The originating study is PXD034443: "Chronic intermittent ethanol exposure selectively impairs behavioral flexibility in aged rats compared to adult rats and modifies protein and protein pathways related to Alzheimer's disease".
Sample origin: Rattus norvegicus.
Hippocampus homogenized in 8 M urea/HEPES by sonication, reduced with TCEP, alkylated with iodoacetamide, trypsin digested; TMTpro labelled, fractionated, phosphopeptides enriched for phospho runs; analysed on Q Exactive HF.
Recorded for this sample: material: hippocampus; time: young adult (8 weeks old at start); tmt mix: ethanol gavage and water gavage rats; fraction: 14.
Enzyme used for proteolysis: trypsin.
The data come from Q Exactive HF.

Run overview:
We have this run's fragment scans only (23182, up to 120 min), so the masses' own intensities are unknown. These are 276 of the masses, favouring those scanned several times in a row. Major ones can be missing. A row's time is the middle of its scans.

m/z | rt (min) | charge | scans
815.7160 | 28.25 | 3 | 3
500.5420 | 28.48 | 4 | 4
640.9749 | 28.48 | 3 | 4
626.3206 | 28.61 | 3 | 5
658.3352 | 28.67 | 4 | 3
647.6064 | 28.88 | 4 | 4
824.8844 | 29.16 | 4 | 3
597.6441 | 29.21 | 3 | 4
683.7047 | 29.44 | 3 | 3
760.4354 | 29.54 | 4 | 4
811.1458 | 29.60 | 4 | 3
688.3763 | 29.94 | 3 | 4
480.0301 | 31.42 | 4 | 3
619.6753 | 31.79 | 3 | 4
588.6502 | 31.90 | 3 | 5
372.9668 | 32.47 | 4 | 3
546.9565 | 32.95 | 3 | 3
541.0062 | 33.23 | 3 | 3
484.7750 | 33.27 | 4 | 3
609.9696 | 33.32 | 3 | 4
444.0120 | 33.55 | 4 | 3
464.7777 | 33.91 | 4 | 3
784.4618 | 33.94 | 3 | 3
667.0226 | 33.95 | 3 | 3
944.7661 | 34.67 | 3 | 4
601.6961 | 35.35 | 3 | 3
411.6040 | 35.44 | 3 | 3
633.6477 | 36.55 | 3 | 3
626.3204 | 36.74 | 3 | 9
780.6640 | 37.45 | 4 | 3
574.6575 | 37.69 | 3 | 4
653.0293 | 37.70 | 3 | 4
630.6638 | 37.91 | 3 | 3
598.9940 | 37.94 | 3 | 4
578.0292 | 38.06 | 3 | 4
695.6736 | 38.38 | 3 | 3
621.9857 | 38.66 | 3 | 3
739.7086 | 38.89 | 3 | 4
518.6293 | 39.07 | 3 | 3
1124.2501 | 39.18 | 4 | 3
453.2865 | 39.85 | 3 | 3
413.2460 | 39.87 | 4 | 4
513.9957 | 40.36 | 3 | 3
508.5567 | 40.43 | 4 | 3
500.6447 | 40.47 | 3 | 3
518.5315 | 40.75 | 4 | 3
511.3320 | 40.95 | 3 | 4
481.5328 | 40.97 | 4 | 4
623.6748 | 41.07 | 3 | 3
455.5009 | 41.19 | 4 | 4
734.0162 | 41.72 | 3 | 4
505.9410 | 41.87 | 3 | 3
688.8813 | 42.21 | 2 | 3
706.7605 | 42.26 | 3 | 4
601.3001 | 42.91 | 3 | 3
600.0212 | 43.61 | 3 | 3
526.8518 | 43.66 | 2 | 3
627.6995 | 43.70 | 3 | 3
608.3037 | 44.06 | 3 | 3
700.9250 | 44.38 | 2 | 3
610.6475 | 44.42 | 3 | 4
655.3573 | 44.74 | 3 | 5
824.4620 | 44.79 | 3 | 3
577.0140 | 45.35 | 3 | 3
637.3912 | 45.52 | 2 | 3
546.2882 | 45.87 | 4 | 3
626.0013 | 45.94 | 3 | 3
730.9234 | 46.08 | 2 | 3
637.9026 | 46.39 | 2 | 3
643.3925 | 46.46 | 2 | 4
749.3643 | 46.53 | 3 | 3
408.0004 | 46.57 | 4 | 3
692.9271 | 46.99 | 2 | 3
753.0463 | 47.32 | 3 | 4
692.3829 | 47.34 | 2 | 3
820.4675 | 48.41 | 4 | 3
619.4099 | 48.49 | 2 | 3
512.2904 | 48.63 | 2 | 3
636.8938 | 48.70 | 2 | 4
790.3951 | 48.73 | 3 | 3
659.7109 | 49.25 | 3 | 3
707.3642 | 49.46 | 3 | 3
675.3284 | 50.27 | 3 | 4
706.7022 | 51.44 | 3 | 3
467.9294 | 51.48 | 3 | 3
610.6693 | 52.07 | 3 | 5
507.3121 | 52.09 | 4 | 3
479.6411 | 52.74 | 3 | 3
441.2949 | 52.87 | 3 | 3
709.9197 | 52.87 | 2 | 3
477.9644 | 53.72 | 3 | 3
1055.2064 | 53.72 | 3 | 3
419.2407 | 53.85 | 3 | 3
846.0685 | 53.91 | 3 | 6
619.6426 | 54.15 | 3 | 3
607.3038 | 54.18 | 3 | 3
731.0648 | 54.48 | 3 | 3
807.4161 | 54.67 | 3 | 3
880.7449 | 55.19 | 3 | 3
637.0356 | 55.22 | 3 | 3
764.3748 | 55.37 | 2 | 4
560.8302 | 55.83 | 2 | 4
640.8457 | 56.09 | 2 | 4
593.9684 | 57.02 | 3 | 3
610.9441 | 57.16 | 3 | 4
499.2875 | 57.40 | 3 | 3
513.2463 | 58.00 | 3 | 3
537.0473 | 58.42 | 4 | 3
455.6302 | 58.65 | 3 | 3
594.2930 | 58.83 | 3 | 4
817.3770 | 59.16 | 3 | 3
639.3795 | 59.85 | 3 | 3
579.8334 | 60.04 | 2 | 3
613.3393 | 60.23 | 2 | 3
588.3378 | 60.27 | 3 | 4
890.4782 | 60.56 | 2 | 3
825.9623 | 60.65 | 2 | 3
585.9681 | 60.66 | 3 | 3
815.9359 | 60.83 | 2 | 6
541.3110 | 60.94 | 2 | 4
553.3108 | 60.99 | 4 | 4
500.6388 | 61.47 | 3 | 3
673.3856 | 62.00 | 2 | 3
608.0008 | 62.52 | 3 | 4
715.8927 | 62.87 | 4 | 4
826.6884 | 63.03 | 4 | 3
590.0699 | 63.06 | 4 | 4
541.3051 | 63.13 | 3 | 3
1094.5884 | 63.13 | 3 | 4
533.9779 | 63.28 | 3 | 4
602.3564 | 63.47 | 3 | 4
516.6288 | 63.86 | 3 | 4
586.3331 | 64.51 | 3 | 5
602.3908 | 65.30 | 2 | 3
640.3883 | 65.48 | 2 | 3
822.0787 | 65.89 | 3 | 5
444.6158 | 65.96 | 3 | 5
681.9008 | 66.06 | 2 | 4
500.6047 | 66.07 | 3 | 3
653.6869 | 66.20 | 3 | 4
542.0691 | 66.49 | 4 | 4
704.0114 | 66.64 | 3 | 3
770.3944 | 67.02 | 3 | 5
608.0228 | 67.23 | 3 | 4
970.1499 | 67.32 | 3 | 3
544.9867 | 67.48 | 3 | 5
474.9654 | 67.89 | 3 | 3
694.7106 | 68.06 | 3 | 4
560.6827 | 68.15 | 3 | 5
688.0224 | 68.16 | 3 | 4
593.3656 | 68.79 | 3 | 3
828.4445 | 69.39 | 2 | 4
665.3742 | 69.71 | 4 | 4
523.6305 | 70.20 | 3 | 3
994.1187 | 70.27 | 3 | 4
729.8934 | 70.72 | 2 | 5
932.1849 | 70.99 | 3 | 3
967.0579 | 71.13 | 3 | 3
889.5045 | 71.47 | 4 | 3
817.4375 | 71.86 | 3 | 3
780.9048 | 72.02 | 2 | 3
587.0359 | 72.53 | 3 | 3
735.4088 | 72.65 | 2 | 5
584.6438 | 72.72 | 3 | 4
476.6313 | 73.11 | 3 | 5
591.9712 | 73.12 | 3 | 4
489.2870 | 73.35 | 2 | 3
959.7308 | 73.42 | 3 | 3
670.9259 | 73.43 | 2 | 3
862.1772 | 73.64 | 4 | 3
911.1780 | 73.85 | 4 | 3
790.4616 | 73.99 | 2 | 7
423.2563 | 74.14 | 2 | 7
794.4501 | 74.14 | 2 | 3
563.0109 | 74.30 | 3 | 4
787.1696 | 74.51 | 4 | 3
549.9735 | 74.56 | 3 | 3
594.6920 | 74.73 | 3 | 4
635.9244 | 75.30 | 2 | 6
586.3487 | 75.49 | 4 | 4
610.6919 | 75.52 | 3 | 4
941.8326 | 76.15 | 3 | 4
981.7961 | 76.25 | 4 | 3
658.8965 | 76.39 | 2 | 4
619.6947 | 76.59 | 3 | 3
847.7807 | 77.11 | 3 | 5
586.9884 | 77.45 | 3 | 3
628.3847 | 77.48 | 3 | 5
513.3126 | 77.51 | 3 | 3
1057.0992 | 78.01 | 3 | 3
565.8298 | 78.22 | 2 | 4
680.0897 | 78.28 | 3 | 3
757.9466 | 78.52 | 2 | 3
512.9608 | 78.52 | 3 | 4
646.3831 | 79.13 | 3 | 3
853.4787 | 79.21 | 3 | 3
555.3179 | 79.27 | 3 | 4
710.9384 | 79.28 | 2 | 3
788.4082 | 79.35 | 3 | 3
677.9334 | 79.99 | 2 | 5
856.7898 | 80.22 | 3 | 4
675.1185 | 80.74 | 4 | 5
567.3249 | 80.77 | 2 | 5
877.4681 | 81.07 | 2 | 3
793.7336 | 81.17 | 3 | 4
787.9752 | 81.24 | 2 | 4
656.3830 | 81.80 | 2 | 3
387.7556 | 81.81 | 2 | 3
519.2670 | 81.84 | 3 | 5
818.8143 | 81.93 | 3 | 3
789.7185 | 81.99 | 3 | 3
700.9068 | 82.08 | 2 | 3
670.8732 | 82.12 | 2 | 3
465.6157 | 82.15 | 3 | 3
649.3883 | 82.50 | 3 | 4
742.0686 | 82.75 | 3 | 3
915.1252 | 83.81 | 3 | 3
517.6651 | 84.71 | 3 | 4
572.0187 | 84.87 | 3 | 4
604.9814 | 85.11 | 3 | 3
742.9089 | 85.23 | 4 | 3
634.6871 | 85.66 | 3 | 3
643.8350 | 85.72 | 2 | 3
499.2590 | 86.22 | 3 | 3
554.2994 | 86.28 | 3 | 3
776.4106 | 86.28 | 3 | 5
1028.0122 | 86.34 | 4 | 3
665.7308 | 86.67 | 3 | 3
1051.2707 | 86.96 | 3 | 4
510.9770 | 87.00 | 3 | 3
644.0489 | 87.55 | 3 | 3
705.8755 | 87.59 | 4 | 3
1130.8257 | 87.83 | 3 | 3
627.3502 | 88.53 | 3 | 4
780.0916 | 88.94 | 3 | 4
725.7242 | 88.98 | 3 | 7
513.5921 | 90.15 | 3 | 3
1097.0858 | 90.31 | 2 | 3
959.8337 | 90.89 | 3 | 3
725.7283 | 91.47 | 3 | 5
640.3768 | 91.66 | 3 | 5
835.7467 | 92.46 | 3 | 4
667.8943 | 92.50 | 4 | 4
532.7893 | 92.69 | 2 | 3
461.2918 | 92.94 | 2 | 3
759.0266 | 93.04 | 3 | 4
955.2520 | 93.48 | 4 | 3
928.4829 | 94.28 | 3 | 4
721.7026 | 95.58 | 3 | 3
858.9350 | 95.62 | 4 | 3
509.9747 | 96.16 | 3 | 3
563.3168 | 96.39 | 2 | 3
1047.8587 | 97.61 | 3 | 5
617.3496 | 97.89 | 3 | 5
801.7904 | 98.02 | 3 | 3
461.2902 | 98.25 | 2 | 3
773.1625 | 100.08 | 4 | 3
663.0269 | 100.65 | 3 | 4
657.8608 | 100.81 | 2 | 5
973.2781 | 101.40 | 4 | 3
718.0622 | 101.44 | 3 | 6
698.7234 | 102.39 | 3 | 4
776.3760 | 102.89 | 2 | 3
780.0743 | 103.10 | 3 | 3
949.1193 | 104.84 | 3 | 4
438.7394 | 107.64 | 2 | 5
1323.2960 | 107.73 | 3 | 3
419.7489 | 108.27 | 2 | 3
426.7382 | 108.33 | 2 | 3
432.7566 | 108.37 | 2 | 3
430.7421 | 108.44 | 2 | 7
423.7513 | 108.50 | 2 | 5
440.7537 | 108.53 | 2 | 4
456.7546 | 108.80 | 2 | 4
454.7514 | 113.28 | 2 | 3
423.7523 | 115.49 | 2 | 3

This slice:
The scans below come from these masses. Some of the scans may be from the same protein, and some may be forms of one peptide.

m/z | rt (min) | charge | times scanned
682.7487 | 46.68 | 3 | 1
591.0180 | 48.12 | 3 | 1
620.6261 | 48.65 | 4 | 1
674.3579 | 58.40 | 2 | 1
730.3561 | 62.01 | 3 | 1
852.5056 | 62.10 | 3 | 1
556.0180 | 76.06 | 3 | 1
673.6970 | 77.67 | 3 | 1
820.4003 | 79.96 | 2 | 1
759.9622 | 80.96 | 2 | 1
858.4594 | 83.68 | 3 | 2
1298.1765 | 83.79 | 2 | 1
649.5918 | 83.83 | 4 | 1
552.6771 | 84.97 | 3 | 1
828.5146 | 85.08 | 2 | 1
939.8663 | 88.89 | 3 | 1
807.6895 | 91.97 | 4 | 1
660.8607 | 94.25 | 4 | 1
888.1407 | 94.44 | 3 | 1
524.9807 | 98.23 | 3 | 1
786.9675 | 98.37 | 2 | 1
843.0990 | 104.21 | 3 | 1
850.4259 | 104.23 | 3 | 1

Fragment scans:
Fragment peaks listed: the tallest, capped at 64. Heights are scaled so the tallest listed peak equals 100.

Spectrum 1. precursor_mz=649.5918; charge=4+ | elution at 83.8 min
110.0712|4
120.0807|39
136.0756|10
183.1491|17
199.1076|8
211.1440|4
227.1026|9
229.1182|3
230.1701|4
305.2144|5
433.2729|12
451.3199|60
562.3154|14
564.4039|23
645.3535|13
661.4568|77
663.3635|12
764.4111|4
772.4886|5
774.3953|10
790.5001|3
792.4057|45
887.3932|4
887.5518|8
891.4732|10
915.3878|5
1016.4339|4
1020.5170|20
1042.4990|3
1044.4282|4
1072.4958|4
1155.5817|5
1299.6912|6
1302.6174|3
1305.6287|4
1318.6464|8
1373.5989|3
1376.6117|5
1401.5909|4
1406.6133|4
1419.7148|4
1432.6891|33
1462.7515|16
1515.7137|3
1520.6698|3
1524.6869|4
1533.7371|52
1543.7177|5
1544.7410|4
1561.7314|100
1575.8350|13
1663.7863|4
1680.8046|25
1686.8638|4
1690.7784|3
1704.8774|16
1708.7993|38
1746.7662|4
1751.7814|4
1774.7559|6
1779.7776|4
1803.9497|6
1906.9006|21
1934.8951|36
Peak identities: 451.3199 y1+ +K(+304.21) | 564.4039 y2+ +I | 661.4568 y3+ +P | 790.5001 y4+ +E | 887.5518 y5+ +P | 1299.6912 y8+ +NE(+21.98)F | 1462.7515 y9+ +Y | 1575.8350 y10+ +L | 1704.8774 y11+ +E | 1803.9497 y12+ +V | 433.2729 b1+ +(+304.21)-Q | 562.3154 b2+ +E | 663.3635 b3+ +T | 792.4057 b4+ +E | 891.4732 b5+ +V | 1020.5170 b6+ +E | 1561.7314 b10+ | 1708.7993 b11+ +F | 1934.8951 b13+ +PE | 772.4886 y4-H2O+ | 1686.8638 y11-H2O+ | 645.3535 b3-H2O+ | 774.3953 b4-H2O+ | 1543.7177 b10-H2O+ | 1690.7784 b11-H2O+ | 764.4111 a4+ | 1533.7371 a10+ | 1680.8046 a11+ | 1906.9006 a13+ | 183.1491 int PI-CO | 199.1076 int PE-CO | 211.1440 int PI | 227.1026 int PE | 229.1182 int EV | 120.0807 imm(F) | 136.0756 imm(Y) | 305.2144 whole tag
Best candidate: (+304.21)-QETEVELYNEFPEPIK(+304.21), carrying a sodium ion in place of a proton (+21.982 Da) at an undetermined site (90%)
From: Ras-related protein Rab-7a (Rab7a, P09527)

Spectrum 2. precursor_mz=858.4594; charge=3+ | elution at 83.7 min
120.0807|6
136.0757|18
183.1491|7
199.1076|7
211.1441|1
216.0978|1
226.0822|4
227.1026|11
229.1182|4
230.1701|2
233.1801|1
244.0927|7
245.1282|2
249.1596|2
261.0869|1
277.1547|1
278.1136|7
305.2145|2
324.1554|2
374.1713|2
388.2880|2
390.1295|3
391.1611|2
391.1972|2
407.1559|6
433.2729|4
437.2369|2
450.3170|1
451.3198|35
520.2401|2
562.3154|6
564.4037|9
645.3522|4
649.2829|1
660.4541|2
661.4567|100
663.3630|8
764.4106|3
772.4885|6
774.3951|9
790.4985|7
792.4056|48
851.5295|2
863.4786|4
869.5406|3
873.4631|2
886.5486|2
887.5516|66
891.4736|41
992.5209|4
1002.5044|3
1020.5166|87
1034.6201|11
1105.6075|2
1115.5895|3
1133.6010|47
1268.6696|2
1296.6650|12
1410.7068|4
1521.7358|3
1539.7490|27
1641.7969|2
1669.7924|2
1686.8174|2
Relative to scan 1, the neutral mass is about 21.98 Da lighter. The peaks in common include that scan's b4+, b5+, b6+, y1+, y2+, y3+, y4+ and y5+. Moved by the same mass: that scan's b10+ to 1539.7490, b11+ to 1686.8174.
Peak identities: 451.3198 y1+ +K(+304.21) | 564.4037 y2+ +I | 661.4567 y3+ +P | 790.4985 y4+ +E | 887.5516 y5+ +P | 1034.6201 y6+ +F | 433.2729 b1+ +(+304.21)-Q | 562.3154 b2+ +E | 663.3630 b3+ +T | 792.4056 b4+ +E | 891.4736 b5+ +V | 1020.5166 b6+ +E | 1133.6010 b7+ +L | 1296.6650 b8+ +Y | 1410.7068 b9+ +N | 1539.7490 b10+ +E | 1686.8174 b11+ +F | 772.4885 y4-H2O+ | 869.5406 y5-H2O+ | 645.3522 b3-H2O+ | 774.3951 b4-H2O+ | 873.4631 b5-H2O+ | 1002.5044 b6-H2O+ | 1115.5895 b7-H2O+ | 1521.7358 b10-H2O+ | 1669.7924 b11-NH3+ | 764.4106 a4+ | 863.4786 a5+ | 992.5209 a6+ | 1105.6075 a7+ | 1268.6696 a8+ | 183.1491 int PI-CO | 199.1076 int PE-CO | 211.1441 int PI | 216.0978 int NE-CO | 226.0822 int NE-H2O | 227.1026 int PE | 229.1182 int EV | 244.0927 int NE | 245.1282 int FP | 249.1596 int LY-CO | 277.1547 int LY | 278.1136 int YN | 324.1554 int PEP | 374.1713 int EFP | 391.1611 int NEF | 391.1972 int LYN | 407.1559 int YNE | 437.2369 int PEPI | 520.2401 int ELYN | 120.0807 imm(F) | 136.0757 imm(Y) | 305.2145 whole tag
Best candidate: (+304.21)-QETEVELYNEFPEPIK(+304.21) (99%)
From: Ras-related protein Rab-7a (Rab7a, P09527)

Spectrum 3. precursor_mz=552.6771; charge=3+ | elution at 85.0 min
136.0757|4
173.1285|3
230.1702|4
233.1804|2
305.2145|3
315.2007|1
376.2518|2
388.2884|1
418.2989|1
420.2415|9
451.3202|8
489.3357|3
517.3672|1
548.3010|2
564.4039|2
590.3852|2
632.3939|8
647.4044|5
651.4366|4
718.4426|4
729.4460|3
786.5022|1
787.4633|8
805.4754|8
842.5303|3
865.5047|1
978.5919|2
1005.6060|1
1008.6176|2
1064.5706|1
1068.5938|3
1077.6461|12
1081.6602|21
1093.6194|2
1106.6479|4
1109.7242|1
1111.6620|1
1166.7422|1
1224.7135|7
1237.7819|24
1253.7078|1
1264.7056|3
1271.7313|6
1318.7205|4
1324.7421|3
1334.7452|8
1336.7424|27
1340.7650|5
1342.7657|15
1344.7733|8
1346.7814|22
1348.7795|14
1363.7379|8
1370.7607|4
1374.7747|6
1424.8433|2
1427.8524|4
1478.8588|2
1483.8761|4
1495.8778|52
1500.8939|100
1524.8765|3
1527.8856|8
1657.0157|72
Peak identities: 451.3202 y1+ +K(+304.21) | 564.4039 y2+ +I | 651.4366 y3+ +S | 418.2989 b1+ +(+304.21)-L | 517.3672 b2+ +V | 632.3939 b3+ +D | 729.4460 b4+ +P | 842.5303 b5+ +L | 136.0757 imm(Y) | 305.2145 whole tag
Best candidate: (+304.21)-LVDPLYSIK(+304.21) (90%)
From: Glucosamine-6-phosphate isomerase (Gnpda1, A0A8I6AB87)

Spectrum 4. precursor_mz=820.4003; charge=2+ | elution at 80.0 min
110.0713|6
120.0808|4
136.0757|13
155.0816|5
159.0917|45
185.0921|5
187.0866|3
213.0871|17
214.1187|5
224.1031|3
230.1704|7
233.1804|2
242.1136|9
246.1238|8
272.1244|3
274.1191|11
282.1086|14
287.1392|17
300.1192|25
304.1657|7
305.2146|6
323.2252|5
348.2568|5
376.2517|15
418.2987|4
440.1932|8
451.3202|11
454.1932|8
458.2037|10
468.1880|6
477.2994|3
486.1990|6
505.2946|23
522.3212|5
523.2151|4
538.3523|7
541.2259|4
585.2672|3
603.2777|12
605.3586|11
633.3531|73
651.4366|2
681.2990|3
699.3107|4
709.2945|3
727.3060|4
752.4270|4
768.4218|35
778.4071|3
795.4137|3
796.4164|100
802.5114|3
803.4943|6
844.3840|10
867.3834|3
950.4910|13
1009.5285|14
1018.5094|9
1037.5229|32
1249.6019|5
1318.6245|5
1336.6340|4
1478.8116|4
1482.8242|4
Peak identities: 304.1657 y2+ +WV | 603.2777 y5+ +PDS | 844.3840 y8+ +PGS | 376.2517 b1+ +(+304.21)-A | 505.2946 b2+ +E | 633.3531 b3+ +Q | 796.4164 b4+ +Y | 950.4910 b6+ +PG | 1037.5229 b7+ +S | 1249.6019 b9+ +PD | 1336.6340 b10+ +S | 585.2672 y5-H2O+ | 778.4071 b4-H2O+ | 1318.6245 b10-H2O+ | 348.2568 a1+ | 477.2994 a2+ | 605.3586 a3+ | 768.4218 a4+ | 1009.5285 a7+ | 155.0816 int PG | 185.0921 int SP | 213.0871 int PD | 224.1031 int PGS-H2O | 242.1136 int PGS | 246.1238 int SW-CO | 274.1191 int SW | 282.1086 int SPD-H2O | 300.1192 int SPD | 454.1932 int PGSPD | 486.1990 int PDSW | 541.2259 int PGSPDS | 136.0757 imm(Y) | 159.0917 imm(W) | 305.2146 whole tag
Best candidate: (+304.21)-AEQYPGSPDSWV (99%)
From: Plakophilin 4 (Pkp4, F1M2K6)

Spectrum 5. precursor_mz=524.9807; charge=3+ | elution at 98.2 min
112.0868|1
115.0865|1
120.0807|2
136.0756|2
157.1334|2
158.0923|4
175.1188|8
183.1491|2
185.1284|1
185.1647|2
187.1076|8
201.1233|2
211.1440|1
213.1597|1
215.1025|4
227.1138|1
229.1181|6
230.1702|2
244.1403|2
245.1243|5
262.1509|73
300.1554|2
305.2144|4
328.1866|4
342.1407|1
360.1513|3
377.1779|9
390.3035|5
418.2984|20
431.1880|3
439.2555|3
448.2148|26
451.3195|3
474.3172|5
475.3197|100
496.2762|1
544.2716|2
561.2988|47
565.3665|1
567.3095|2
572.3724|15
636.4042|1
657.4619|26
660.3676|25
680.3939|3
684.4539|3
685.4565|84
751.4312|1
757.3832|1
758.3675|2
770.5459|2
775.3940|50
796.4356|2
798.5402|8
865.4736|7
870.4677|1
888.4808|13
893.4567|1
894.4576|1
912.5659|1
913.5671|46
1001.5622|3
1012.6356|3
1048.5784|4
Peak identities: 175.1188 y1+ +R | 262.1509 y2+ +S | 377.1779 y3+ +D | 448.2148 y4+ +A | 561.2988 y5+ +L | 660.3676 y6+ +V | 775.3940 y7+ +D | 888.4808 y8+ +L | 1001.5622 y9+ +L | 418.2984 b1+ +(+304.21)-L | 475.3197 b2+ +G | 572.3724 b3+ +P | 685.4565 b4+ +L | 798.5402 b5+ +L | 913.5671 b6+ +D | 1012.6356 b7+ +V | 158.0923 y1-NH3+ | 244.1403 y2-H2O+ | 245.1243 y2-NH3+ | 360.1513 y3-NH3+ | 431.1880 y4-NH3+ | 544.2716 y5-NH3+ | 757.3832 y7-H2O+ | 758.3675 y7-NH3+ | 870.4677 y8-H2O+ | 390.3035 a1+ | 657.4619 a4+ | 770.5459 a5+ | 157.1334 int LA-CO | 183.1491 int PL-CO | 185.1284 int LA | 185.1647 int VL-CO | 187.1076 int DV-CO | 201.1233 int LD-CO | 211.1440 int PL | 213.1597 int VL | 215.1025 int DV | 229.1181 int LD | 300.1554 int LAD | 328.1866 int LDV | 439.2555 int PLLD | 112.0868 imm(R-NH3) | 305.2144 whole tag
Best candidate: (+304.21)-LGPLLDVLADSR (99%)
From: Mannosyl-oligosaccharide glucosidase (Mogs, O88941)

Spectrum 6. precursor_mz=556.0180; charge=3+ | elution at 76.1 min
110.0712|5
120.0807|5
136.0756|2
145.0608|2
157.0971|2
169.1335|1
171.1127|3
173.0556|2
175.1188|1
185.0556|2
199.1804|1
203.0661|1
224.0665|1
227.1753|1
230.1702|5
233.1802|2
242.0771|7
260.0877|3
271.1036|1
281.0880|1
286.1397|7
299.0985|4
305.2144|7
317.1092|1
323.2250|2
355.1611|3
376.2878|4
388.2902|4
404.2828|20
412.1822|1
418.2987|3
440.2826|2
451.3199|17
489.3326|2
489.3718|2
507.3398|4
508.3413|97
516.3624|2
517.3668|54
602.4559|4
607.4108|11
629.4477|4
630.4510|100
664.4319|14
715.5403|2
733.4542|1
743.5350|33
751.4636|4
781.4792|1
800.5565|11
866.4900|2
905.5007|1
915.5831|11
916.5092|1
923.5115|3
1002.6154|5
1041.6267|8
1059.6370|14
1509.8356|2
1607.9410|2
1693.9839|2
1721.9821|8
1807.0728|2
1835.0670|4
Peak identities: 451.3199 y1+ +K(+304.21) | 508.3413 y2+ +G | 607.4108 y3+ +V | 664.4319 y4+ +G | 751.4636 y5+ +S | 866.4900 y6+ +D | 923.5115 y7+ +G | 404.2828 b1+ +(+304.21)-V | 517.3668 b2+ +I | 630.4510 b3+ +I | 743.5350 b4+ +L | 800.5565 b5+ +G | 915.5831 b6+ +D | 1002.6154 b7+ +S | 1059.6370 b8+ +G | 733.4542 y5-H2O+ | 905.5007 y7-H2O+ | 1041.6267 b8-H2O+ | 376.2878 a1+ | 489.3718 a2+ | 602.4559 a3+ | 715.5403 a4+ | 145.0608 int SG | 157.0971 int GV | 171.1127 int LG | 173.0556 int GD | 185.0556 int DS-H2O | 199.1804 int II-CO | 203.0661 int DS | 227.1753 int II | 242.0771 int GDS-H2O | 260.0877 int GDS | 286.1397 int LGD | 317.1092 int GDSG | 305.2144 whole tag
Best candidate: (+304.21)-VIILGDSGVGK(+304.21) (99%)
From: Ras-related protein Rab-7a (Rab7a, P09527)

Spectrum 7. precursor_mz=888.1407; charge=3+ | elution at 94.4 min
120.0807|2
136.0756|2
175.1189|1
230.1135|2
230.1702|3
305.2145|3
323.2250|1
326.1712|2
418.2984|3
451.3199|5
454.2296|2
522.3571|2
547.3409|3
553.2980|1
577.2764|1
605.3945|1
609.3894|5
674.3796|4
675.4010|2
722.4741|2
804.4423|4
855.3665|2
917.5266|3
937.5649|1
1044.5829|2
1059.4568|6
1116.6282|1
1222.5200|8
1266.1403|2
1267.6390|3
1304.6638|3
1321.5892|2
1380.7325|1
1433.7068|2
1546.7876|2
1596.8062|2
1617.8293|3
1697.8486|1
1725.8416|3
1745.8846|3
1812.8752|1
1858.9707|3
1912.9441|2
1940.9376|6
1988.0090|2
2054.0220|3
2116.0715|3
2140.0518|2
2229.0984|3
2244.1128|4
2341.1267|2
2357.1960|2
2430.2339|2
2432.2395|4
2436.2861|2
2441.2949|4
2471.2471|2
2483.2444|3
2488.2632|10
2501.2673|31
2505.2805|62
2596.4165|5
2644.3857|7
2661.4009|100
Peak identities: 451.3199 y1+ +K(+304.21) | 522.3571 y2+ +A | 609.3894 y3+ +S | 722.4741 y4+ +I | 937.5649 y6+ +SQ | 1304.6638 y9+ +SE(+21.98)E | 1433.7068 y10+ +E | 1546.7876 y11+ +L | 1617.8293 y12+ +A | 1745.8846 y13+ +Q | 1858.9707 y14+ +I | 1988.0090 y15+ +E | 2116.0715 y16+ +Q | 418.2984 b1+ +(+304.21)-L | 547.3409 b2+ +E | 675.4010 b3+ +Q | 804.4423 b4+ +E | 917.5266 b5+ +I | 1116.6282 b7+ +QA | 1596.8062 b11+ | 1725.8416 b12+ +E | 1812.8752 b13+ +S | 1940.9376 b14+ +Q | 2054.0220 b15+ +I | 1697.8486 a12+ | 1912.9441 a14+ | 305.2145 whole tag
Best candidate: (+304.21)-LEQEIQALESEESQISAK(+304.21) and a sodium ion in place of a proton (+21.982 Da), position not fixed by the fragments (90%)
From: Paralemmin A kinase anchor protein (Pakap, A0A8I6A5A3)

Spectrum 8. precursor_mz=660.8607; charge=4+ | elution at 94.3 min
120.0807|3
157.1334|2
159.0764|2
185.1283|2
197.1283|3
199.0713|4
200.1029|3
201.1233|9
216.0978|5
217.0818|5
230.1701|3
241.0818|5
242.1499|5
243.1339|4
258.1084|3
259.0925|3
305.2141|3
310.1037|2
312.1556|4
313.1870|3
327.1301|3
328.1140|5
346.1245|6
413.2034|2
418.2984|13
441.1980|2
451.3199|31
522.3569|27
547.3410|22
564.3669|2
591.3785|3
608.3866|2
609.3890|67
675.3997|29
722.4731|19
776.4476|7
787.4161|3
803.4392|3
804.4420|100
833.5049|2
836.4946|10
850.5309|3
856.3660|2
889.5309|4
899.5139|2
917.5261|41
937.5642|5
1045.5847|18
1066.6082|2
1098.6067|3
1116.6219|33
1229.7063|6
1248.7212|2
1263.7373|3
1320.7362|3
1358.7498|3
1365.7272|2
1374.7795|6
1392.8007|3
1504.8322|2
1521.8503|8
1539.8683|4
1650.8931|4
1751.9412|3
Against scan 7, the neutral mass is about 21.99 Da lighter. Shared peaks include that scan's b4+, b5+, b7+, y1+, y2+, y3+, y4+ and y6+.
Peak identities: 451.3199 y1+ +K(+304.21) | 522.3569 y2+ +A | 609.3890 y3+ +S | 722.4731 y4+ +I | 850.5309 y5+ +Q | 937.5642 y6+ +S | 1066.6082 y7+ +E | 418.2984 b1+ +(+304.21)-L | 547.3410 b2+ +E | 675.3997 b3+ +Q | 804.4420 b4+ +E | 917.5261 b5+ +I | 1045.5847 b6+ +Q | 1116.6219 b7+ +A | 1229.7063 b8+ +L | 1358.7498 b9+ +E | 591.3785 y3-H2O+ | 833.5049 y5-NH3+ | 787.4161 b4-NH3+ | 899.5139 b5-H2O+ | 1098.6067 b7-H2O+ | 776.4476 a4+ | 889.5309 a5+ | 157.1334 int AL-CO | 159.0764 int SA | 185.1283 int AL | 199.0713 int ES-H2O | 200.1029 int QA | 201.1233 int IS | 216.0978 int SQ | 217.0818 int ES | 241.0818 int EE-H2O | 242.1499 int IQ | 243.1339 int EI | 258.1084 int EQ | 259.0925 int EE | 313.1870 int IQA | 328.1140 int ESE-H2O | 346.1245 int ESE | 305.2141 whole tag
Best candidate: (+304.21)-LEQEIQALESEESQISAK(+304.21) (99%)
From: Paralemmin A kinase anchor protein (Pakap, A0A8I6A5A3)

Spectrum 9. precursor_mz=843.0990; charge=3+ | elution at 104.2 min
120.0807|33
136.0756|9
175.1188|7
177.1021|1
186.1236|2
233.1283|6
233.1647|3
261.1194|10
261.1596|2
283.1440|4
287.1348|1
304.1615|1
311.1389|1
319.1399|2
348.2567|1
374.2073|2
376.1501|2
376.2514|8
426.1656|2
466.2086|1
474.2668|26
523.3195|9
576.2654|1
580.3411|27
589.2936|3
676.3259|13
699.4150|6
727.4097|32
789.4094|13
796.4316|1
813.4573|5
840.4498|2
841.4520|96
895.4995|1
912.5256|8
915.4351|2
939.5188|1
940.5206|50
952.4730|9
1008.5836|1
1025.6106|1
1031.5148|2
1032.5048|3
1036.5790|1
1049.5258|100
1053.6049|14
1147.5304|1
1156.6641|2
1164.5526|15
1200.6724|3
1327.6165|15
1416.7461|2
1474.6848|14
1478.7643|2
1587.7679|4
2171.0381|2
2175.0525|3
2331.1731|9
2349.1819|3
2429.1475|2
Peak identities: 175.1188 y1+ +R | 304.1615 y2+ +E | 474.2668 y4+ +GI | 589.2936 y5+ +D | 676.3259 y6+ +S | 789.4094 y7+ +L | 952.4730 y8+ +Y | 1049.5258 y9+ +P | 1164.5526 y10+ +D | 1327.6165 y11+ +Y | 1474.6848 y12+ +F | 1587.7679 y13+ +L | 376.2514 b1+ +(+304.21)-A | 523.3195 b2+ +F | 580.3411 b3+ +G | 727.4097 b4+ +F | 841.4520 b5+ +N | 940.5206 b6+ +V | 1053.6049 b7+ +L | 1200.6724 b8+ +F | 1478.7643 b10+ +YD | 287.1348 y2-NH3+ | 1031.5148 y9-H2O+ | 1032.5048 y9-NH3+ | 1147.5304 y10-NH3+ | 1036.5790 b7-NH3+ | 348.2567 a1+ | 699.4150 a4+ | 813.4573 a5+ | 912.5256 a6+ | 1025.6106 a7+ | 233.1647 int LF-CO | 261.1596 int LF | 283.1440 int FY-CO | 311.1389 int FY | 319.1399 int GFN | 374.2073 int PYL | 376.1501 int YDP | 426.1656 int FYD | 466.2086 int FGFN | 576.2654 int PYLSD | 120.0807 imm(F) | 136.0756 imm(Y)
Best candidate: (+304.21)-AFGFNVLFYDPYLSDGIER (99%)
From: C-terminal-binding protein 1 (Ctbp1, Q9Z2F5)

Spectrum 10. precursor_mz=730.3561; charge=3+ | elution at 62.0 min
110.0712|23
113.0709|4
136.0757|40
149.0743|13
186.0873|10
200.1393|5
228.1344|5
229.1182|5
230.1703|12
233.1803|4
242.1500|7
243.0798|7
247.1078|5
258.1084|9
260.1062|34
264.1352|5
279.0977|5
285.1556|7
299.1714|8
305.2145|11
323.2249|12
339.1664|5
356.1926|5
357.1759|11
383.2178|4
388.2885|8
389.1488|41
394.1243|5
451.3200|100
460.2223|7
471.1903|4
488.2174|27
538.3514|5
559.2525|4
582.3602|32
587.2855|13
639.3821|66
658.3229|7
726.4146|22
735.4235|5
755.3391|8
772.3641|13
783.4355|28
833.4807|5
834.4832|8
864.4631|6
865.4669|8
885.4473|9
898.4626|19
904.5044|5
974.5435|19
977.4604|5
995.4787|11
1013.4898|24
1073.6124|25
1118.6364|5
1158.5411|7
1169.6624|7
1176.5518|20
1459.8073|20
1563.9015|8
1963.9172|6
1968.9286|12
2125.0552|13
Peak identities: 451.3200 y1+ +K(+304.21) | 582.3602 y2+ +M | 639.3821 y3+ +G | 726.4146 y4+ +S | 783.4355 y5+ +G | 898.4626 y6+ +D | 260.1062 b2+ +MQ | 389.1488 b3+ +E | 488.2174 b4+ +V | 587.2855 b5+ +V | 658.3229 b6+ +A | 772.3641 b7+ +N | 885.4473 b8+ +L | 383.2178 y5-H2O++ | 243.0798 b2-NH3+ | 471.1903 b4-NH3+ | 755.3391 b7-NH3+ | 460.2223 a4+ | 186.0873 int AN | 200.1393 int NL-CO | 228.1344 int NL | 229.1182 int EV | 242.1500 int LQ | 258.1084 int QE | 279.0977 int YD | 285.1556 int VAN | 299.1714 int ANL | 339.1664 int QEV-H2O | 356.1926 int NLQ | 357.1759 int QEV | 394.1243 int YDD | 136.0757 imm(Y) | 305.2145 whole tag
Best candidate: MQEVVANLQYDDGSGMK(+304.21) (99%)
From: DNA damage-binding protein 1 (Ddb1, Q9ESW0)

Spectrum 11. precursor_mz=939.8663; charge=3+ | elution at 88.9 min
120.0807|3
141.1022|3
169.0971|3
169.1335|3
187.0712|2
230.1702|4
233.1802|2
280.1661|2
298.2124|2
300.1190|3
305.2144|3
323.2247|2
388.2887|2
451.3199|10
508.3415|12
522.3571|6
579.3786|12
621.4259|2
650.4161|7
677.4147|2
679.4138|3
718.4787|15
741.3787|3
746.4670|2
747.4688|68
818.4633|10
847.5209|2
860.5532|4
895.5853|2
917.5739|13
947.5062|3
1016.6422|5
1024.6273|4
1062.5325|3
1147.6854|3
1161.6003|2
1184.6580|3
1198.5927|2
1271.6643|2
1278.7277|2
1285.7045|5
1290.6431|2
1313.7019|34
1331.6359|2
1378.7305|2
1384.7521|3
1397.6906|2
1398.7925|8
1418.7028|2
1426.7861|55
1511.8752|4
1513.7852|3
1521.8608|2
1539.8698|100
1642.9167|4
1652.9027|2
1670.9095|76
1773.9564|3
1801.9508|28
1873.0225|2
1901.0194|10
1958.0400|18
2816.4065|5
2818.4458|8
Peak identities: 451.3199 y1+ +K(+304.21) | 508.3415 y2+ +G | 579.3786 y3+ +A | 650.4161 y4+ +A | 747.4688 y5+ +P | 860.5532 y6+ +L | 917.5739 y7+ +G | 1016.6422 y8+ +V | 1147.6854 y9+ +M | 1278.7277 y10+ +M | 895.5853 b3+ +(+304.21)-SK(+304.21)A | 1024.6273 b4+ +E | 1184.6580 b5+ +C(+57.02) | 1313.7019 b6+ +E | 1426.7861 b7+ +I | 1539.8698 b8+ +L | 1670.9095 b9+ +M | 1801.9508 b10+ +M | 1901.0194 b11+ +V | 1958.0400 b12+ +G | 1521.8608 b8-H2O+ | 1652.9027 b9-H2O+ | 1285.7045 a6+ | 1398.7925 a7+ | 1511.8752 a8+ | 1642.9167 a9+ | 1773.9564 a10+ | 1873.0225 a11+ | 141.1022 int PA-CO | 169.0971 int PA | 305.2144 whole tag
Best candidate: (+304.21)-SK(+304.21)AEC(+57.02)EILMMVGLPAAGK(+304.21) (99%)
From: Heterogeneous nuclear ribonucleoprotein U-like 1 (Hnrnpul1, D4A962)

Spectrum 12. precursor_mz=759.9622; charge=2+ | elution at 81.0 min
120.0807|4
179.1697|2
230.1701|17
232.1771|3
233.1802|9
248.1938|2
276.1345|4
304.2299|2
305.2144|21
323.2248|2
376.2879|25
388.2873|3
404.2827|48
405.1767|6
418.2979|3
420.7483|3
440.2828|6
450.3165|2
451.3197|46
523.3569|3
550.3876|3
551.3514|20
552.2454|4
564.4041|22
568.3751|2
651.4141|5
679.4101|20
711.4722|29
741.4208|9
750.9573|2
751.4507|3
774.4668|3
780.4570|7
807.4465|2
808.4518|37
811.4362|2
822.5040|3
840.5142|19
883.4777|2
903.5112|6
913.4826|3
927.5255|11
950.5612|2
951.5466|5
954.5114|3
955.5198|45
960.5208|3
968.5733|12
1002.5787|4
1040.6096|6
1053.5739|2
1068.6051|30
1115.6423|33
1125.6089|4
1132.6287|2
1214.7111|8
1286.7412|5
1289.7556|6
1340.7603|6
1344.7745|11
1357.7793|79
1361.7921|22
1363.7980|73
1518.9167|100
Peak identities: 451.3197 y1+ +K(+304.21) | 564.4041 y2+ +I | 711.4722 y3+ +F | 840.5142 y4+ +E | 968.5733 y5+ +Q | 1115.6423 y6+ +F | 404.2827 b1+ +(+304.21)-V | 551.3514 b2+ +F | 679.4101 b3+ +Q | 808.4518 b4+ +E | 955.5198 b5+ +F | 1068.6051 b6+ +I | 822.5040 y4-H2O+ | 950.5612 y5-H2O+ | 951.5466 y5-NH3+ | 376.2879 a1+ | 523.3569 a2+ | 651.4141 a3+ | 780.4570 a4+ | 927.5255 a5+ | 1040.6096 a6+ | 750.9573 parent-H2O++ | 751.4507 parent-NH3++ | 1518.9167 parent+ | 276.1345 int FQ | 405.1767 int FQE | 552.2454 int FQEF | 120.0807 imm(F) | 305.2144 whole tag
Best candidate: (+304.21)-VFQEFIK(+304.21) (99%)
From: Annexin A6 (Anxa6, P48037)

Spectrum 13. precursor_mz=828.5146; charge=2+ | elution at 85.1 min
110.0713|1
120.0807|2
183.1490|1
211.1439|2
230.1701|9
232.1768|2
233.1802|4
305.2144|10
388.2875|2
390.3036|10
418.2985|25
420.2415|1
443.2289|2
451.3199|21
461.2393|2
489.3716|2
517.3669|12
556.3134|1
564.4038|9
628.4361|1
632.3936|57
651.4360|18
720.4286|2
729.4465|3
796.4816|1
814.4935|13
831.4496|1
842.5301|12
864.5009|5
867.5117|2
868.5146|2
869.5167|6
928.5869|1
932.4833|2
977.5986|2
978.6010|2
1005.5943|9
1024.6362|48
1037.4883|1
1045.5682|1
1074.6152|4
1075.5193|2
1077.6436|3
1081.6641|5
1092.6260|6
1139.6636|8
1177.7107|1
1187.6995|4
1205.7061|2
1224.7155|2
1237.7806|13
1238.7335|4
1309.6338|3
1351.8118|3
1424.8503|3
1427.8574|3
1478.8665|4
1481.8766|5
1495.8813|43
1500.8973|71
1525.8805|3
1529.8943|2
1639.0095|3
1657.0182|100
Same neutral mass as scan 3, in a different charge state and at about the same time. Recurring here: scan 3's b1+, b2+, b3+, b4+, b5+, y1+, y2+ and y3+.
Peak identities: 451.3199 y1+ +K(+304.21) | 564.4038 y2+ +I | 651.4360 y3+ +S | 814.4935 y4+ +Y | 1024.6362 y6+ +PL | 1139.6636 y7+ +D | 1238.7335 y8+ +V | 418.2985 b1+ +(+304.21)-L | 517.3669 b2+ +V | 632.3936 b3+ +D | 729.4465 b4+ +P | 842.5301 b5+ +L | 1005.5943 b6+ +Y | 1092.6260 b7+ +S | 1205.7061 b8+ +I | 796.4816 y4-H2O+ | 1074.6152 b7-H2O+ | 1187.6995 b8-H2O+ | 390.3036 a1+ | 489.3716 a2+ | 977.5986 a6+ | 1177.7107 a8+ | 183.1490 int PL-CO | 211.1439 int PL | 461.2393 int PLYS | 305.2144 whole tag | 978.6010 a6+ isotope
Best candidate: (+304.21)-LVDPLYSIK(+304.21) (99%)
From: Glucosamine-6-phosphate isomerase (Gnpda1, A0A8I6AB87)

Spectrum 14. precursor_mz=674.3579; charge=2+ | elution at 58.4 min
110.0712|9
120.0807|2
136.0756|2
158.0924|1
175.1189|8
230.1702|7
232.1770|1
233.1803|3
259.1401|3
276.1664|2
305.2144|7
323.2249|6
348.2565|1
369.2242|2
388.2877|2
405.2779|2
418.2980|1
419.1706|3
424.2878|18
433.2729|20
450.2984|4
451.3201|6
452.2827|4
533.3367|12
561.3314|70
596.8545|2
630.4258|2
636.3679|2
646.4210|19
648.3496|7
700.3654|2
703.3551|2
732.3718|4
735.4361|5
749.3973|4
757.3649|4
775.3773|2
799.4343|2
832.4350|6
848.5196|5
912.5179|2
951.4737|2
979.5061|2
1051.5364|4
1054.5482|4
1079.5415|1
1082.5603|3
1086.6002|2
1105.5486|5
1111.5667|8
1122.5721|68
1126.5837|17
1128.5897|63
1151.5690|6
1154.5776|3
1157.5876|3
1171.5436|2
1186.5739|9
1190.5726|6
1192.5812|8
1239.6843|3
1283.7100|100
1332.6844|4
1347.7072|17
Peak identities: 175.1189 y1+ +R | 276.1664 y2+ +T | 648.3496 y5+ +VLC(+57.02) | 749.3973 y6+ +T | 452.2827 b1+ +(+304.21)-F | 700.3654 b3+ +M(+15.99)T | 799.4343 b4+ +V | 912.5179 b5+ +L | 158.0924 y1-NH3+ | 259.1401 y2-NH3+ | 419.1706 y3-NH3+ | 732.3718 y6-NH3+ | 832.4350 y7-CH4SO+ | 636.3679 b3-CH4SO+ | 735.4361 b4-CH4SO+ | 848.5196 b5-CH4SO+ | 424.2878 a1+ | 1347.7072 parent+ | 120.0807 imm(F) | 305.2144 whole tag
Best candidate: (+304.21)-FM(+15.99)TVLC(+57.02)TR (90%)
From: Annexin A6 (Anxa6, P48037)

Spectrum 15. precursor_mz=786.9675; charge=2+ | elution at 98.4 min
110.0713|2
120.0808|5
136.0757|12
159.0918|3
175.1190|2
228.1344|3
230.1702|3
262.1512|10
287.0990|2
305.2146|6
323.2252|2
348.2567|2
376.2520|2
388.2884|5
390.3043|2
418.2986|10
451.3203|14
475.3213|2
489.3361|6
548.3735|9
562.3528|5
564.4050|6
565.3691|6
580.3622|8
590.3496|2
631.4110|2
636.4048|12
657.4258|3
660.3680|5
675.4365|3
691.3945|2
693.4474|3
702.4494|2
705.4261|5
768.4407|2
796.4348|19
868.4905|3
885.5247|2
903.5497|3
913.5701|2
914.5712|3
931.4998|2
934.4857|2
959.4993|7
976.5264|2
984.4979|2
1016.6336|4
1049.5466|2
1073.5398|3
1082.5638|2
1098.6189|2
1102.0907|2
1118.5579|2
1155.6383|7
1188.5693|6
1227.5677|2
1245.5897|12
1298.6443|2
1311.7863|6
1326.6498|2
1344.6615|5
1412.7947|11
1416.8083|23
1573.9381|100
The same neutral mass as scan 5, in a different charge state and at about the same time. Shared peaks include that scan's b1+, b2+, b6+, y1+, y2+ and y6+.
Peak identities: 175.1190 y1+ +R | 262.1512 y2+ +S | 660.3680 y6+ | 1098.6189 y10+ | 1155.6383 y11+ +G | 418.2986 b1+ +(+304.21)-L | 475.3213 b2+ +G | 913.5701 b6+ | 1311.7863 b10+ | 390.3043 a1+ | 305.2146 whole tag
Best candidate: (+304.21)-LGPLLDVLADSR (90%)
From: Mannosyl-oligosaccharide glucosidase (Mogs, O88941)

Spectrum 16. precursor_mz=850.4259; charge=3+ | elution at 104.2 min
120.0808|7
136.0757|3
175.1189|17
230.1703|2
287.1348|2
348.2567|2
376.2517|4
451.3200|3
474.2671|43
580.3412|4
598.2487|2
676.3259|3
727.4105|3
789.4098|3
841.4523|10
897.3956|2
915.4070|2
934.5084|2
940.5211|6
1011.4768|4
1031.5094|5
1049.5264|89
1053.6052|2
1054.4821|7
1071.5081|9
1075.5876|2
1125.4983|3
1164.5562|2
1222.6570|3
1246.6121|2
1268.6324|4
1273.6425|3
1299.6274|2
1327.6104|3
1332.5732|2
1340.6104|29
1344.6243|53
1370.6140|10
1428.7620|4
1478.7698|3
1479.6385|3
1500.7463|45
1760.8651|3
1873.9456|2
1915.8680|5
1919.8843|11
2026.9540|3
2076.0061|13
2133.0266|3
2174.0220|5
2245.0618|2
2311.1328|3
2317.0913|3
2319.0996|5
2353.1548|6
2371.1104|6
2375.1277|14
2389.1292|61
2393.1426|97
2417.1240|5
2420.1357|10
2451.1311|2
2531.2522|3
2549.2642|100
Peak identities: none made
Best candidate: no peptide assigned

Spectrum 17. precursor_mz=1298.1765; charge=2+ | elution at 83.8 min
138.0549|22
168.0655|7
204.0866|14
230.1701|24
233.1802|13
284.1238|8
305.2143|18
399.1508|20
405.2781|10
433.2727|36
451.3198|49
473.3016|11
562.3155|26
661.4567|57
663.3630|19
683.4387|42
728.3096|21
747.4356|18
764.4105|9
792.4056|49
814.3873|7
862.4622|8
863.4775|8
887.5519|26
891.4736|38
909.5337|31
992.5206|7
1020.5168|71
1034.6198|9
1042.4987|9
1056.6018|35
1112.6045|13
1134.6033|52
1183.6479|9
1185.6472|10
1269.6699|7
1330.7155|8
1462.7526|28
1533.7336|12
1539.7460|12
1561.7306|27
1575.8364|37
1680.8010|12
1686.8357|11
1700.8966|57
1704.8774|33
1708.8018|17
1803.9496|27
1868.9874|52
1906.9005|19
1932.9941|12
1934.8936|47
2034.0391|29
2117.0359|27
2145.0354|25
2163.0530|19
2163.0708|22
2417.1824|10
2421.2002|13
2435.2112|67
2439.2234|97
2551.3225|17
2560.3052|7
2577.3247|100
The same neutral mass as scan 1, at another charge and at about the same time. A modification may sit on another residue here, which would move the fragments between the two sites. Recurring here: that scan's b6+, b13+, y1+, y3+, y9+, y10+, y11+ and y12+.
Peak identities: 451.3198 y1+ +K(+304.21) | 661.4567 y3+ +PI | 909.5337 y5+ +PE(+21.98) | 1056.6018 y6+ +F | 1185.6472 y7+ +E | 1462.7526 y9+ +YN | 1575.8364 y10+ +L | 1704.8774 y11+ +E | 1803.9496 y12+ +V | 1932.9941 y13+ +E | 2034.0391 y14+ +T | 2163.0708 y15+ +E | 433.2727 b1+ +(+304.21)-Q | 562.3155 b2+ +E | 663.3630 b3+ +T | 792.4056 b4+ +E | 891.4736 b5+ +V | 1020.5168 b6+ +E | 1539.7460 b10+ | 1934.8936 b13+ +FPE(+21.98) | 2145.0354 b15+ +PI | 405.2781 a1+ | 764.4105 a4+ | 863.4775 a5+ | 992.5206 a6+ | 1906.9005 a13+ | 2117.0359 a15+ | 305.2143 whole tag
Best candidate: (+304.21)-QETEVELYNEFPEPIK(+304.21) and a sodium ion in place of a proton (+21.982 Da), position not fixed by the fragments (90%)
From: Ras-related protein Rab-7a (Rab7a, P09527)

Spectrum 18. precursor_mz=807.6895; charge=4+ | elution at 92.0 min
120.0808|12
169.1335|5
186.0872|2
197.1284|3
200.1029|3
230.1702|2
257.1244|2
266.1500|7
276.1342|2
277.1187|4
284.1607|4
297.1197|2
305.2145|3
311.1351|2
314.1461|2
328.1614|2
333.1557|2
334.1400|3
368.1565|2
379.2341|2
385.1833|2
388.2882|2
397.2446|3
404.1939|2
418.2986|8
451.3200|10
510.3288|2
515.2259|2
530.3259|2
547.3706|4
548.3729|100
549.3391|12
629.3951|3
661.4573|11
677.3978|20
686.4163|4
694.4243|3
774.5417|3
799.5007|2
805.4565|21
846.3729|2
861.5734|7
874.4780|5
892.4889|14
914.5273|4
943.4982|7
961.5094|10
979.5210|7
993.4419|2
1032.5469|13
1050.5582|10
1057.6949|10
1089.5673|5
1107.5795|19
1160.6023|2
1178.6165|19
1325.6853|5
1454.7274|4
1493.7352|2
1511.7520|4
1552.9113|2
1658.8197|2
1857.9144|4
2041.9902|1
Peak identities: 451.3200 y1+ +K(+304.21) | 548.3729 y2+ +P | 661.4573 y3+ +L | 774.5417 y4+ +L | 861.5734 y5+ +S | 1057.6949 y7+ +PV | 418.2986 b1+ +(+304.21)-L | 549.3391 b2+ +M | 677.3978 b3+ +Q | 805.4565 b4+ +Q | 892.4889 b5+ +S | 979.5210 b6+ +S | 1050.5582 b7+ +A | 1107.5795 b8+ +G | 1178.6165 b9+ +A | 1325.6853 b10+ +F | 1454.7274 b11+ +E | 1511.7520 b12+ +G | 1658.8197 b13+ +F | 1857.9144 b15+ +QA | 1552.9113 y12-NH3+ | 874.4780 b5-H2O+ | 961.5094 b6-H2O+ | 1032.5469 b7-H2O+ | 1089.5673 b8-H2O+ | 1160.6023 b9-H2O+ | 1493.7352 b12-H2O+ | 169.1335 int PV-CO | 186.0872 int QG | 197.1284 int PV | 200.1029 int QA | 257.1244 int QQ | 266.1500 int PVS-H2O | 276.1342 int FQ | 277.1187 int FE | 284.1607 int PVS | 314.1461 int QGQ | 328.1614 int QAQ | 333.1557 int GFQ | 334.1400 int FEG | 385.1833 int QAQG | 397.2446 int PVSL | 404.1939 int GFQA | 510.3288 int PVSLL | 120.0808 imm(F) | 305.2145 whole tag
Best candidate: (+304.21)-LMQQSSAGAFEGFQAQGQPVSLLPK(+304.21) (99%)
From: Arginyl-tRNA--protein transferase 1 (Ate1, A0A8I6AL43)

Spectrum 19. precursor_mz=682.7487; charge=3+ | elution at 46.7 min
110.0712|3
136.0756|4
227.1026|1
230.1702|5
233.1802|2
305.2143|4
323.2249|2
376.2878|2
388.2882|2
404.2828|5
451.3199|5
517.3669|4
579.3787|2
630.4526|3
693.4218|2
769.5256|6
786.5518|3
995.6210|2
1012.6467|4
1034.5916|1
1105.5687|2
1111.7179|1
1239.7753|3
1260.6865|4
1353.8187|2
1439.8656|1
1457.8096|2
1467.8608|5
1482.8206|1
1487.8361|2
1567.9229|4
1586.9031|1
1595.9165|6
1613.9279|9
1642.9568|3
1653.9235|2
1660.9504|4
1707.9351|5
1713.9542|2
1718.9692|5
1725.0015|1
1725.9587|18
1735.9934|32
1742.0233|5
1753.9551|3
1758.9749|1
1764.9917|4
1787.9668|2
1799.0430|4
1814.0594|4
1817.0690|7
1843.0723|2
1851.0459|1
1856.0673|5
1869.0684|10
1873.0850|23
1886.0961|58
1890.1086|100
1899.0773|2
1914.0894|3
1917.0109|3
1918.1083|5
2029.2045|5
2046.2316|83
Peak identities: 451.3199 y1+ +K(+304.21) | 579.3787 y2+ +Q | 693.4218 y3+ +N | 1034.5916 y6+ +VQN | 1260.6865 y8+ +PE | 1642.9568 y11+ +LIR | 404.2828 b1+ +(+304.21)-V | 517.3669 b2+ +L | 630.4526 b3+ +I | 786.5518 b4+ +R | 1012.6467 b6+ +PE | 1111.7179 b7+ +V | 1239.7753 b8+ +Q | 1353.8187 b9+ +N | 1467.8608 b10+ +N | 1595.9165 b11+ +Q | 769.5256 b4-NH3+ | 995.6210 b6-NH3+ | 376.2878 a1+ | 1439.8656 a10+ | 1567.9229 a11+ | 2046.2316 parent+ | 305.2143 whole tag
Best candidate: (+304.21)-VLIRPEVQNNQK(+304.21) (90%)
From: Pleckstrin homology domain containing A5 (Plekha5, E9PTG5)

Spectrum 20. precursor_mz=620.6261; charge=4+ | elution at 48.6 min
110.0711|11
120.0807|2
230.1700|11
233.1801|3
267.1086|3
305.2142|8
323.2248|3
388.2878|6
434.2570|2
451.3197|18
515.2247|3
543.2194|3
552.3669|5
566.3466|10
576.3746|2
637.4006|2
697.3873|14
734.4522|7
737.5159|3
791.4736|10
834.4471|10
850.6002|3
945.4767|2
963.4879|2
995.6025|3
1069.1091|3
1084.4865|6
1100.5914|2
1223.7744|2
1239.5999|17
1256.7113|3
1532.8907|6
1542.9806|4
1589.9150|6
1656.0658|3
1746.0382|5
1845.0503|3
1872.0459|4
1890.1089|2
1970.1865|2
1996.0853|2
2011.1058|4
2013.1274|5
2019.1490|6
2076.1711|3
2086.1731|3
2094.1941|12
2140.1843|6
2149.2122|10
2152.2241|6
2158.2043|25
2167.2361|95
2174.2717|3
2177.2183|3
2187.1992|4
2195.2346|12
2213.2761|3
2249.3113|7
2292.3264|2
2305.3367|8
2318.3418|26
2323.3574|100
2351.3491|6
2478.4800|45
Peak identities: 451.3197 y1+ +K(+304.21) | 637.4006 y2+ +W | 734.4522 y3+ +P | 791.4736 y4+ +G | 1223.7744 y5+ +K(+304.21) | 434.2570 b1+ +(+304.21)-E | 995.6025 b3+ +K(+304.21)E | 1256.7113 b5+ +FN | 1746.0382 b7+ +K(+304.21)G | 120.0807 imm(F) | 305.2142 whole tag
Best candidate: (+304.21)-EK(+304.21)EFNK(+304.21)GPWK(+304.21) (90%)
From: DNA damage-binding protein 1 (Ddb1, Q9ESW0)

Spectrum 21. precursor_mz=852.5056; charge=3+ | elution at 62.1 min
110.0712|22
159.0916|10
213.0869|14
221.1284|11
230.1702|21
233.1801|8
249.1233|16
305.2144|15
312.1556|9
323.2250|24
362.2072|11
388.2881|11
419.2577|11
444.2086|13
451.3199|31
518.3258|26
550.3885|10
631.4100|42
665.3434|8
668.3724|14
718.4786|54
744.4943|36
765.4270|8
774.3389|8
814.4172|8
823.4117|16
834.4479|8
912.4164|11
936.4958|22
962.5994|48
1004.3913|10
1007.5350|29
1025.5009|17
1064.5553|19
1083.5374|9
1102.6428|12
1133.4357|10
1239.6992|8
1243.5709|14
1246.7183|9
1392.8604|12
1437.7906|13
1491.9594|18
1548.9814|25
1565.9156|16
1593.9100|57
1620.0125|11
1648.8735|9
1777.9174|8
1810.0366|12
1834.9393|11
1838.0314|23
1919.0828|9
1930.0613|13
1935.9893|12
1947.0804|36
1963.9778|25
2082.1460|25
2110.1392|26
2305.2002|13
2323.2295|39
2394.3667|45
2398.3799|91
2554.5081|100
Peak identities: 451.3199 y1+ +K(+304.21) | 550.3885 y2+ +V | 718.4786 y4+ +PA | 962.5994 y6+ +PF | 1491.9594 y8+ +PK(+304.21) | 1548.9814 y9+ +G | 1620.0125 y10+ +A | 665.3434 b4+ | 823.4117 b6+ +TG | 936.4958 b7+ +L | 1007.5350 b8+ +A | 1064.5553 b9+ +G | 1593.9100 b11+ +PK(+304.21) | 1838.0314 b13+ +PF | 1565.9156 a11+ | 1810.0366 a13+ | 305.2144 whole tag
Best candidate: (+304.21)-GSSETGLAGPK(+304.21)PFPAVK(+304.21) (99%)
From: Pleckstrin homology domain containing A5 (Plekha5, E9PTG5)

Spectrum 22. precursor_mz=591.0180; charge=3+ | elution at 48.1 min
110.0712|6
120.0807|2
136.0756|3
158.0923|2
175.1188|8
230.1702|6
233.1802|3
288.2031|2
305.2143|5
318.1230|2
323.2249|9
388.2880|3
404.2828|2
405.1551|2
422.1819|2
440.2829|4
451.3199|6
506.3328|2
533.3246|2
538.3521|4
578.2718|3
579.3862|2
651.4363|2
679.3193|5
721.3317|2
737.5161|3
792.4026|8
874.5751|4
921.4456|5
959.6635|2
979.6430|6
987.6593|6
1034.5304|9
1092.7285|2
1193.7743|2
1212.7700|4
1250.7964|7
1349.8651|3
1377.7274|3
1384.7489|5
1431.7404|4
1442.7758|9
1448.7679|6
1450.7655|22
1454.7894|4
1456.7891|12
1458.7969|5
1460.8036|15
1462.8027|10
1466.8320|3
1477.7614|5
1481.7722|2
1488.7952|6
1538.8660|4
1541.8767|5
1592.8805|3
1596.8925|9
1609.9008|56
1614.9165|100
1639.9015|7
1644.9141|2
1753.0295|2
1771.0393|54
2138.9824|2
Peak identities: 175.1188 y1+ +R | 422.1819 y3+ +SC(+57.02) | 578.2718 y5+ +GV | 679.3193 y6+ +T | 792.4026 y7+ +I | 921.4456 y8+ +E | 1034.5304 y9+ +L | 737.5161 b1+ +(+304.21)-K(+304.21) | 979.6430 b3+ +LE | 1092.7285 b4+ +I | 1193.7743 b5+ +T | 1250.7964 b6+ +G | 1349.8651 b7+ +V | 158.0923 y1-NH3+ | 318.1230 y2-NH3+ | 405.1551 y3-NH3+ | 538.3521 b4-NH3++ | 1771.0393 parent+ | 305.2143 whole tag
Best candidate: (+304.21)-K(+304.21)LEITGVSC(+57.02)R (90%)
From: F-box only protein 31 (Fbxo31, B2RYN2)

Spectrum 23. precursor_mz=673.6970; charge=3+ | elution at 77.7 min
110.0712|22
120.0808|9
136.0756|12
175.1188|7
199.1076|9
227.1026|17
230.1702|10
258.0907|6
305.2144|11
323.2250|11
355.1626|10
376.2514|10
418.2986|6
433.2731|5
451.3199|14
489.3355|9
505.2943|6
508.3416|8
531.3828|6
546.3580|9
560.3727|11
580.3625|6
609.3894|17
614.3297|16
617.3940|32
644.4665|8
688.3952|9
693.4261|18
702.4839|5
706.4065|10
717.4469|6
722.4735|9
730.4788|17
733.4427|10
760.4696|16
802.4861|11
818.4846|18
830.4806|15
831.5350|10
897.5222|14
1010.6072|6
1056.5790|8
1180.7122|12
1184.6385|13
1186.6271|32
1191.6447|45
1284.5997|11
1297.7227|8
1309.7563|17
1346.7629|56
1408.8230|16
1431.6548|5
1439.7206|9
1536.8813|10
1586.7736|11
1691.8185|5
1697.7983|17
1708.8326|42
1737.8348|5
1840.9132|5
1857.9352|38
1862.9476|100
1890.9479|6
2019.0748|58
Peak identities: 451.3199 y1+ +K(+304.21) | 580.3625 y2+ +E | 376.2514 b1+ +(+304.21)-A | 505.2943 b2+ +E | 717.4469 b4+ +LV | 1439.7206 b10+ | 2019.0748 parent+ | 305.2144 whole tag
Best candidate: (+304.21)-AELVLIDEDDEK(+304.21) with a sodium ion in place of a proton (+21.982 Da) (unlocalised) (40%)
From: Paralemmin A kinase anchor protein (Pakap, A0A8I6A5A3), if the peptide is right

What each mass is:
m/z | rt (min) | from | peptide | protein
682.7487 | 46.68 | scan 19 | (+304.21)-VLIRPEVQNNQK(+304.21) | Plekha5
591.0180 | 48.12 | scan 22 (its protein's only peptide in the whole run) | (+304.21)-K(+304.21)LEITGVSC(+57.02)R | Fbxo31 (rests on one peptide)
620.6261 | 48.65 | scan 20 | (+304.21)-EK(+304.21)EFNK(+304.21)GPWK(+304.21) | Ddb1
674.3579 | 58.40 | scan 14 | (+304.21)-FM(+15.99)TVLC(+57.02)TR | Anxa6
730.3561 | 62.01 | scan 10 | MQEVVANLQYDDGSGMK(+304.21) | Ddb1
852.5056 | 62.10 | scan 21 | (+304.21)-GSSETGLAGPK(+304.21)PFPAVK(+304.21) | Plekha5
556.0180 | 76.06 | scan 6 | (+304.21)-VIILGDSGVGK(+304.21) | Rab7a
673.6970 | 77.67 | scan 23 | (+304.21)-AELVLIDEDDEK(+304.21) plus a sodium ion in place of a proton (+21.982 Da), site not determined (only a guess) | Pakap, if the peptide is right
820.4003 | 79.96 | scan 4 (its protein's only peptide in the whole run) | (+304.21)-AEQYPGSPDSWV | Pkp4 (rests on one peptide)
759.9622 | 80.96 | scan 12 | (+304.21)-VFQEFIK(+304.21) | Anxa6
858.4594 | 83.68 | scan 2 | (+304.21)-QETEVELYNEFPEPIK(+304.21) | Rab7a
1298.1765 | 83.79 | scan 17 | (+304.21)-QETEVELYNEFPEPIK(+304.21) + a sodium ion in place of a proton (+21.982 Da) (site open) | Rab7a
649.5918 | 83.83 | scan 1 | (+304.21)-QETEVELYNEFPEPIK(+304.21) with a sodium ion in place of a proton (+21.982 Da) (unlocalised) | Rab7a
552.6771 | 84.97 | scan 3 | (+304.21)-LVDPLYSIK(+304.21) | Gnpda1
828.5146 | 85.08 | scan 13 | (+304.21)-LVDPLYSIK(+304.21) | Gnpda1
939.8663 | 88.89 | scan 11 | (+304.21)-SK(+304.21)AEC(+57.02)EILMMVGLPAAGK(+304.21) | Hnrnpul1
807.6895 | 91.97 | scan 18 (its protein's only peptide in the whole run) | (+304.21)-LMQQSSAGAFEGFQAQGQPVSLLPK(+304.21) | Ate1 (rests on one peptide)
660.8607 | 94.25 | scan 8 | (+304.21)-LEQEIQALESEESQISAK(+304.21) | Pakap
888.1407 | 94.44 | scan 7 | (+304.21)-LEQEIQALESEESQISAK(+304.21) with a sodium ion in place of a proton (+21.982 Da) (unlocalised) | Pakap
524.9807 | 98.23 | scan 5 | (+304.21)-LGPLLDVLADSR | Mogs
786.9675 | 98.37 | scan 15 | (+304.21)-LGPLLDVLADSR | Mogs
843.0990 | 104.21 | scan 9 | (+304.21)-AFGFNVLFYDPYLSDGIER | Ctbp1
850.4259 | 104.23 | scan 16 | unknown | -

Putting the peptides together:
- Scans 1, 2, 6 and 17: 2 peptides of Ras-related protein Rab-7a (Rab7a, P09527). These scans cover residues 11-21 and 176-191 of its 207 residues.
- Scans 10 and 20: 2 peptides of DNA damage-binding protein 1 (Ddb1, Q9ESW0). These scans cover residues 199-208 and 1105-1121 of its 1140 residues.
- Scans 12 and 14: 2 peptides of Annexin A6 (Anxa6, P48037). These scans cover residues 547-554 and 562-568 of its 673 residues.
- Scans 19 and 21: 2 peptides of Pleckstrin homology domain containing A5 (Plekha5, E9PTG5). These scans cover residues 305-316 and 883-899 of its 1281 residues.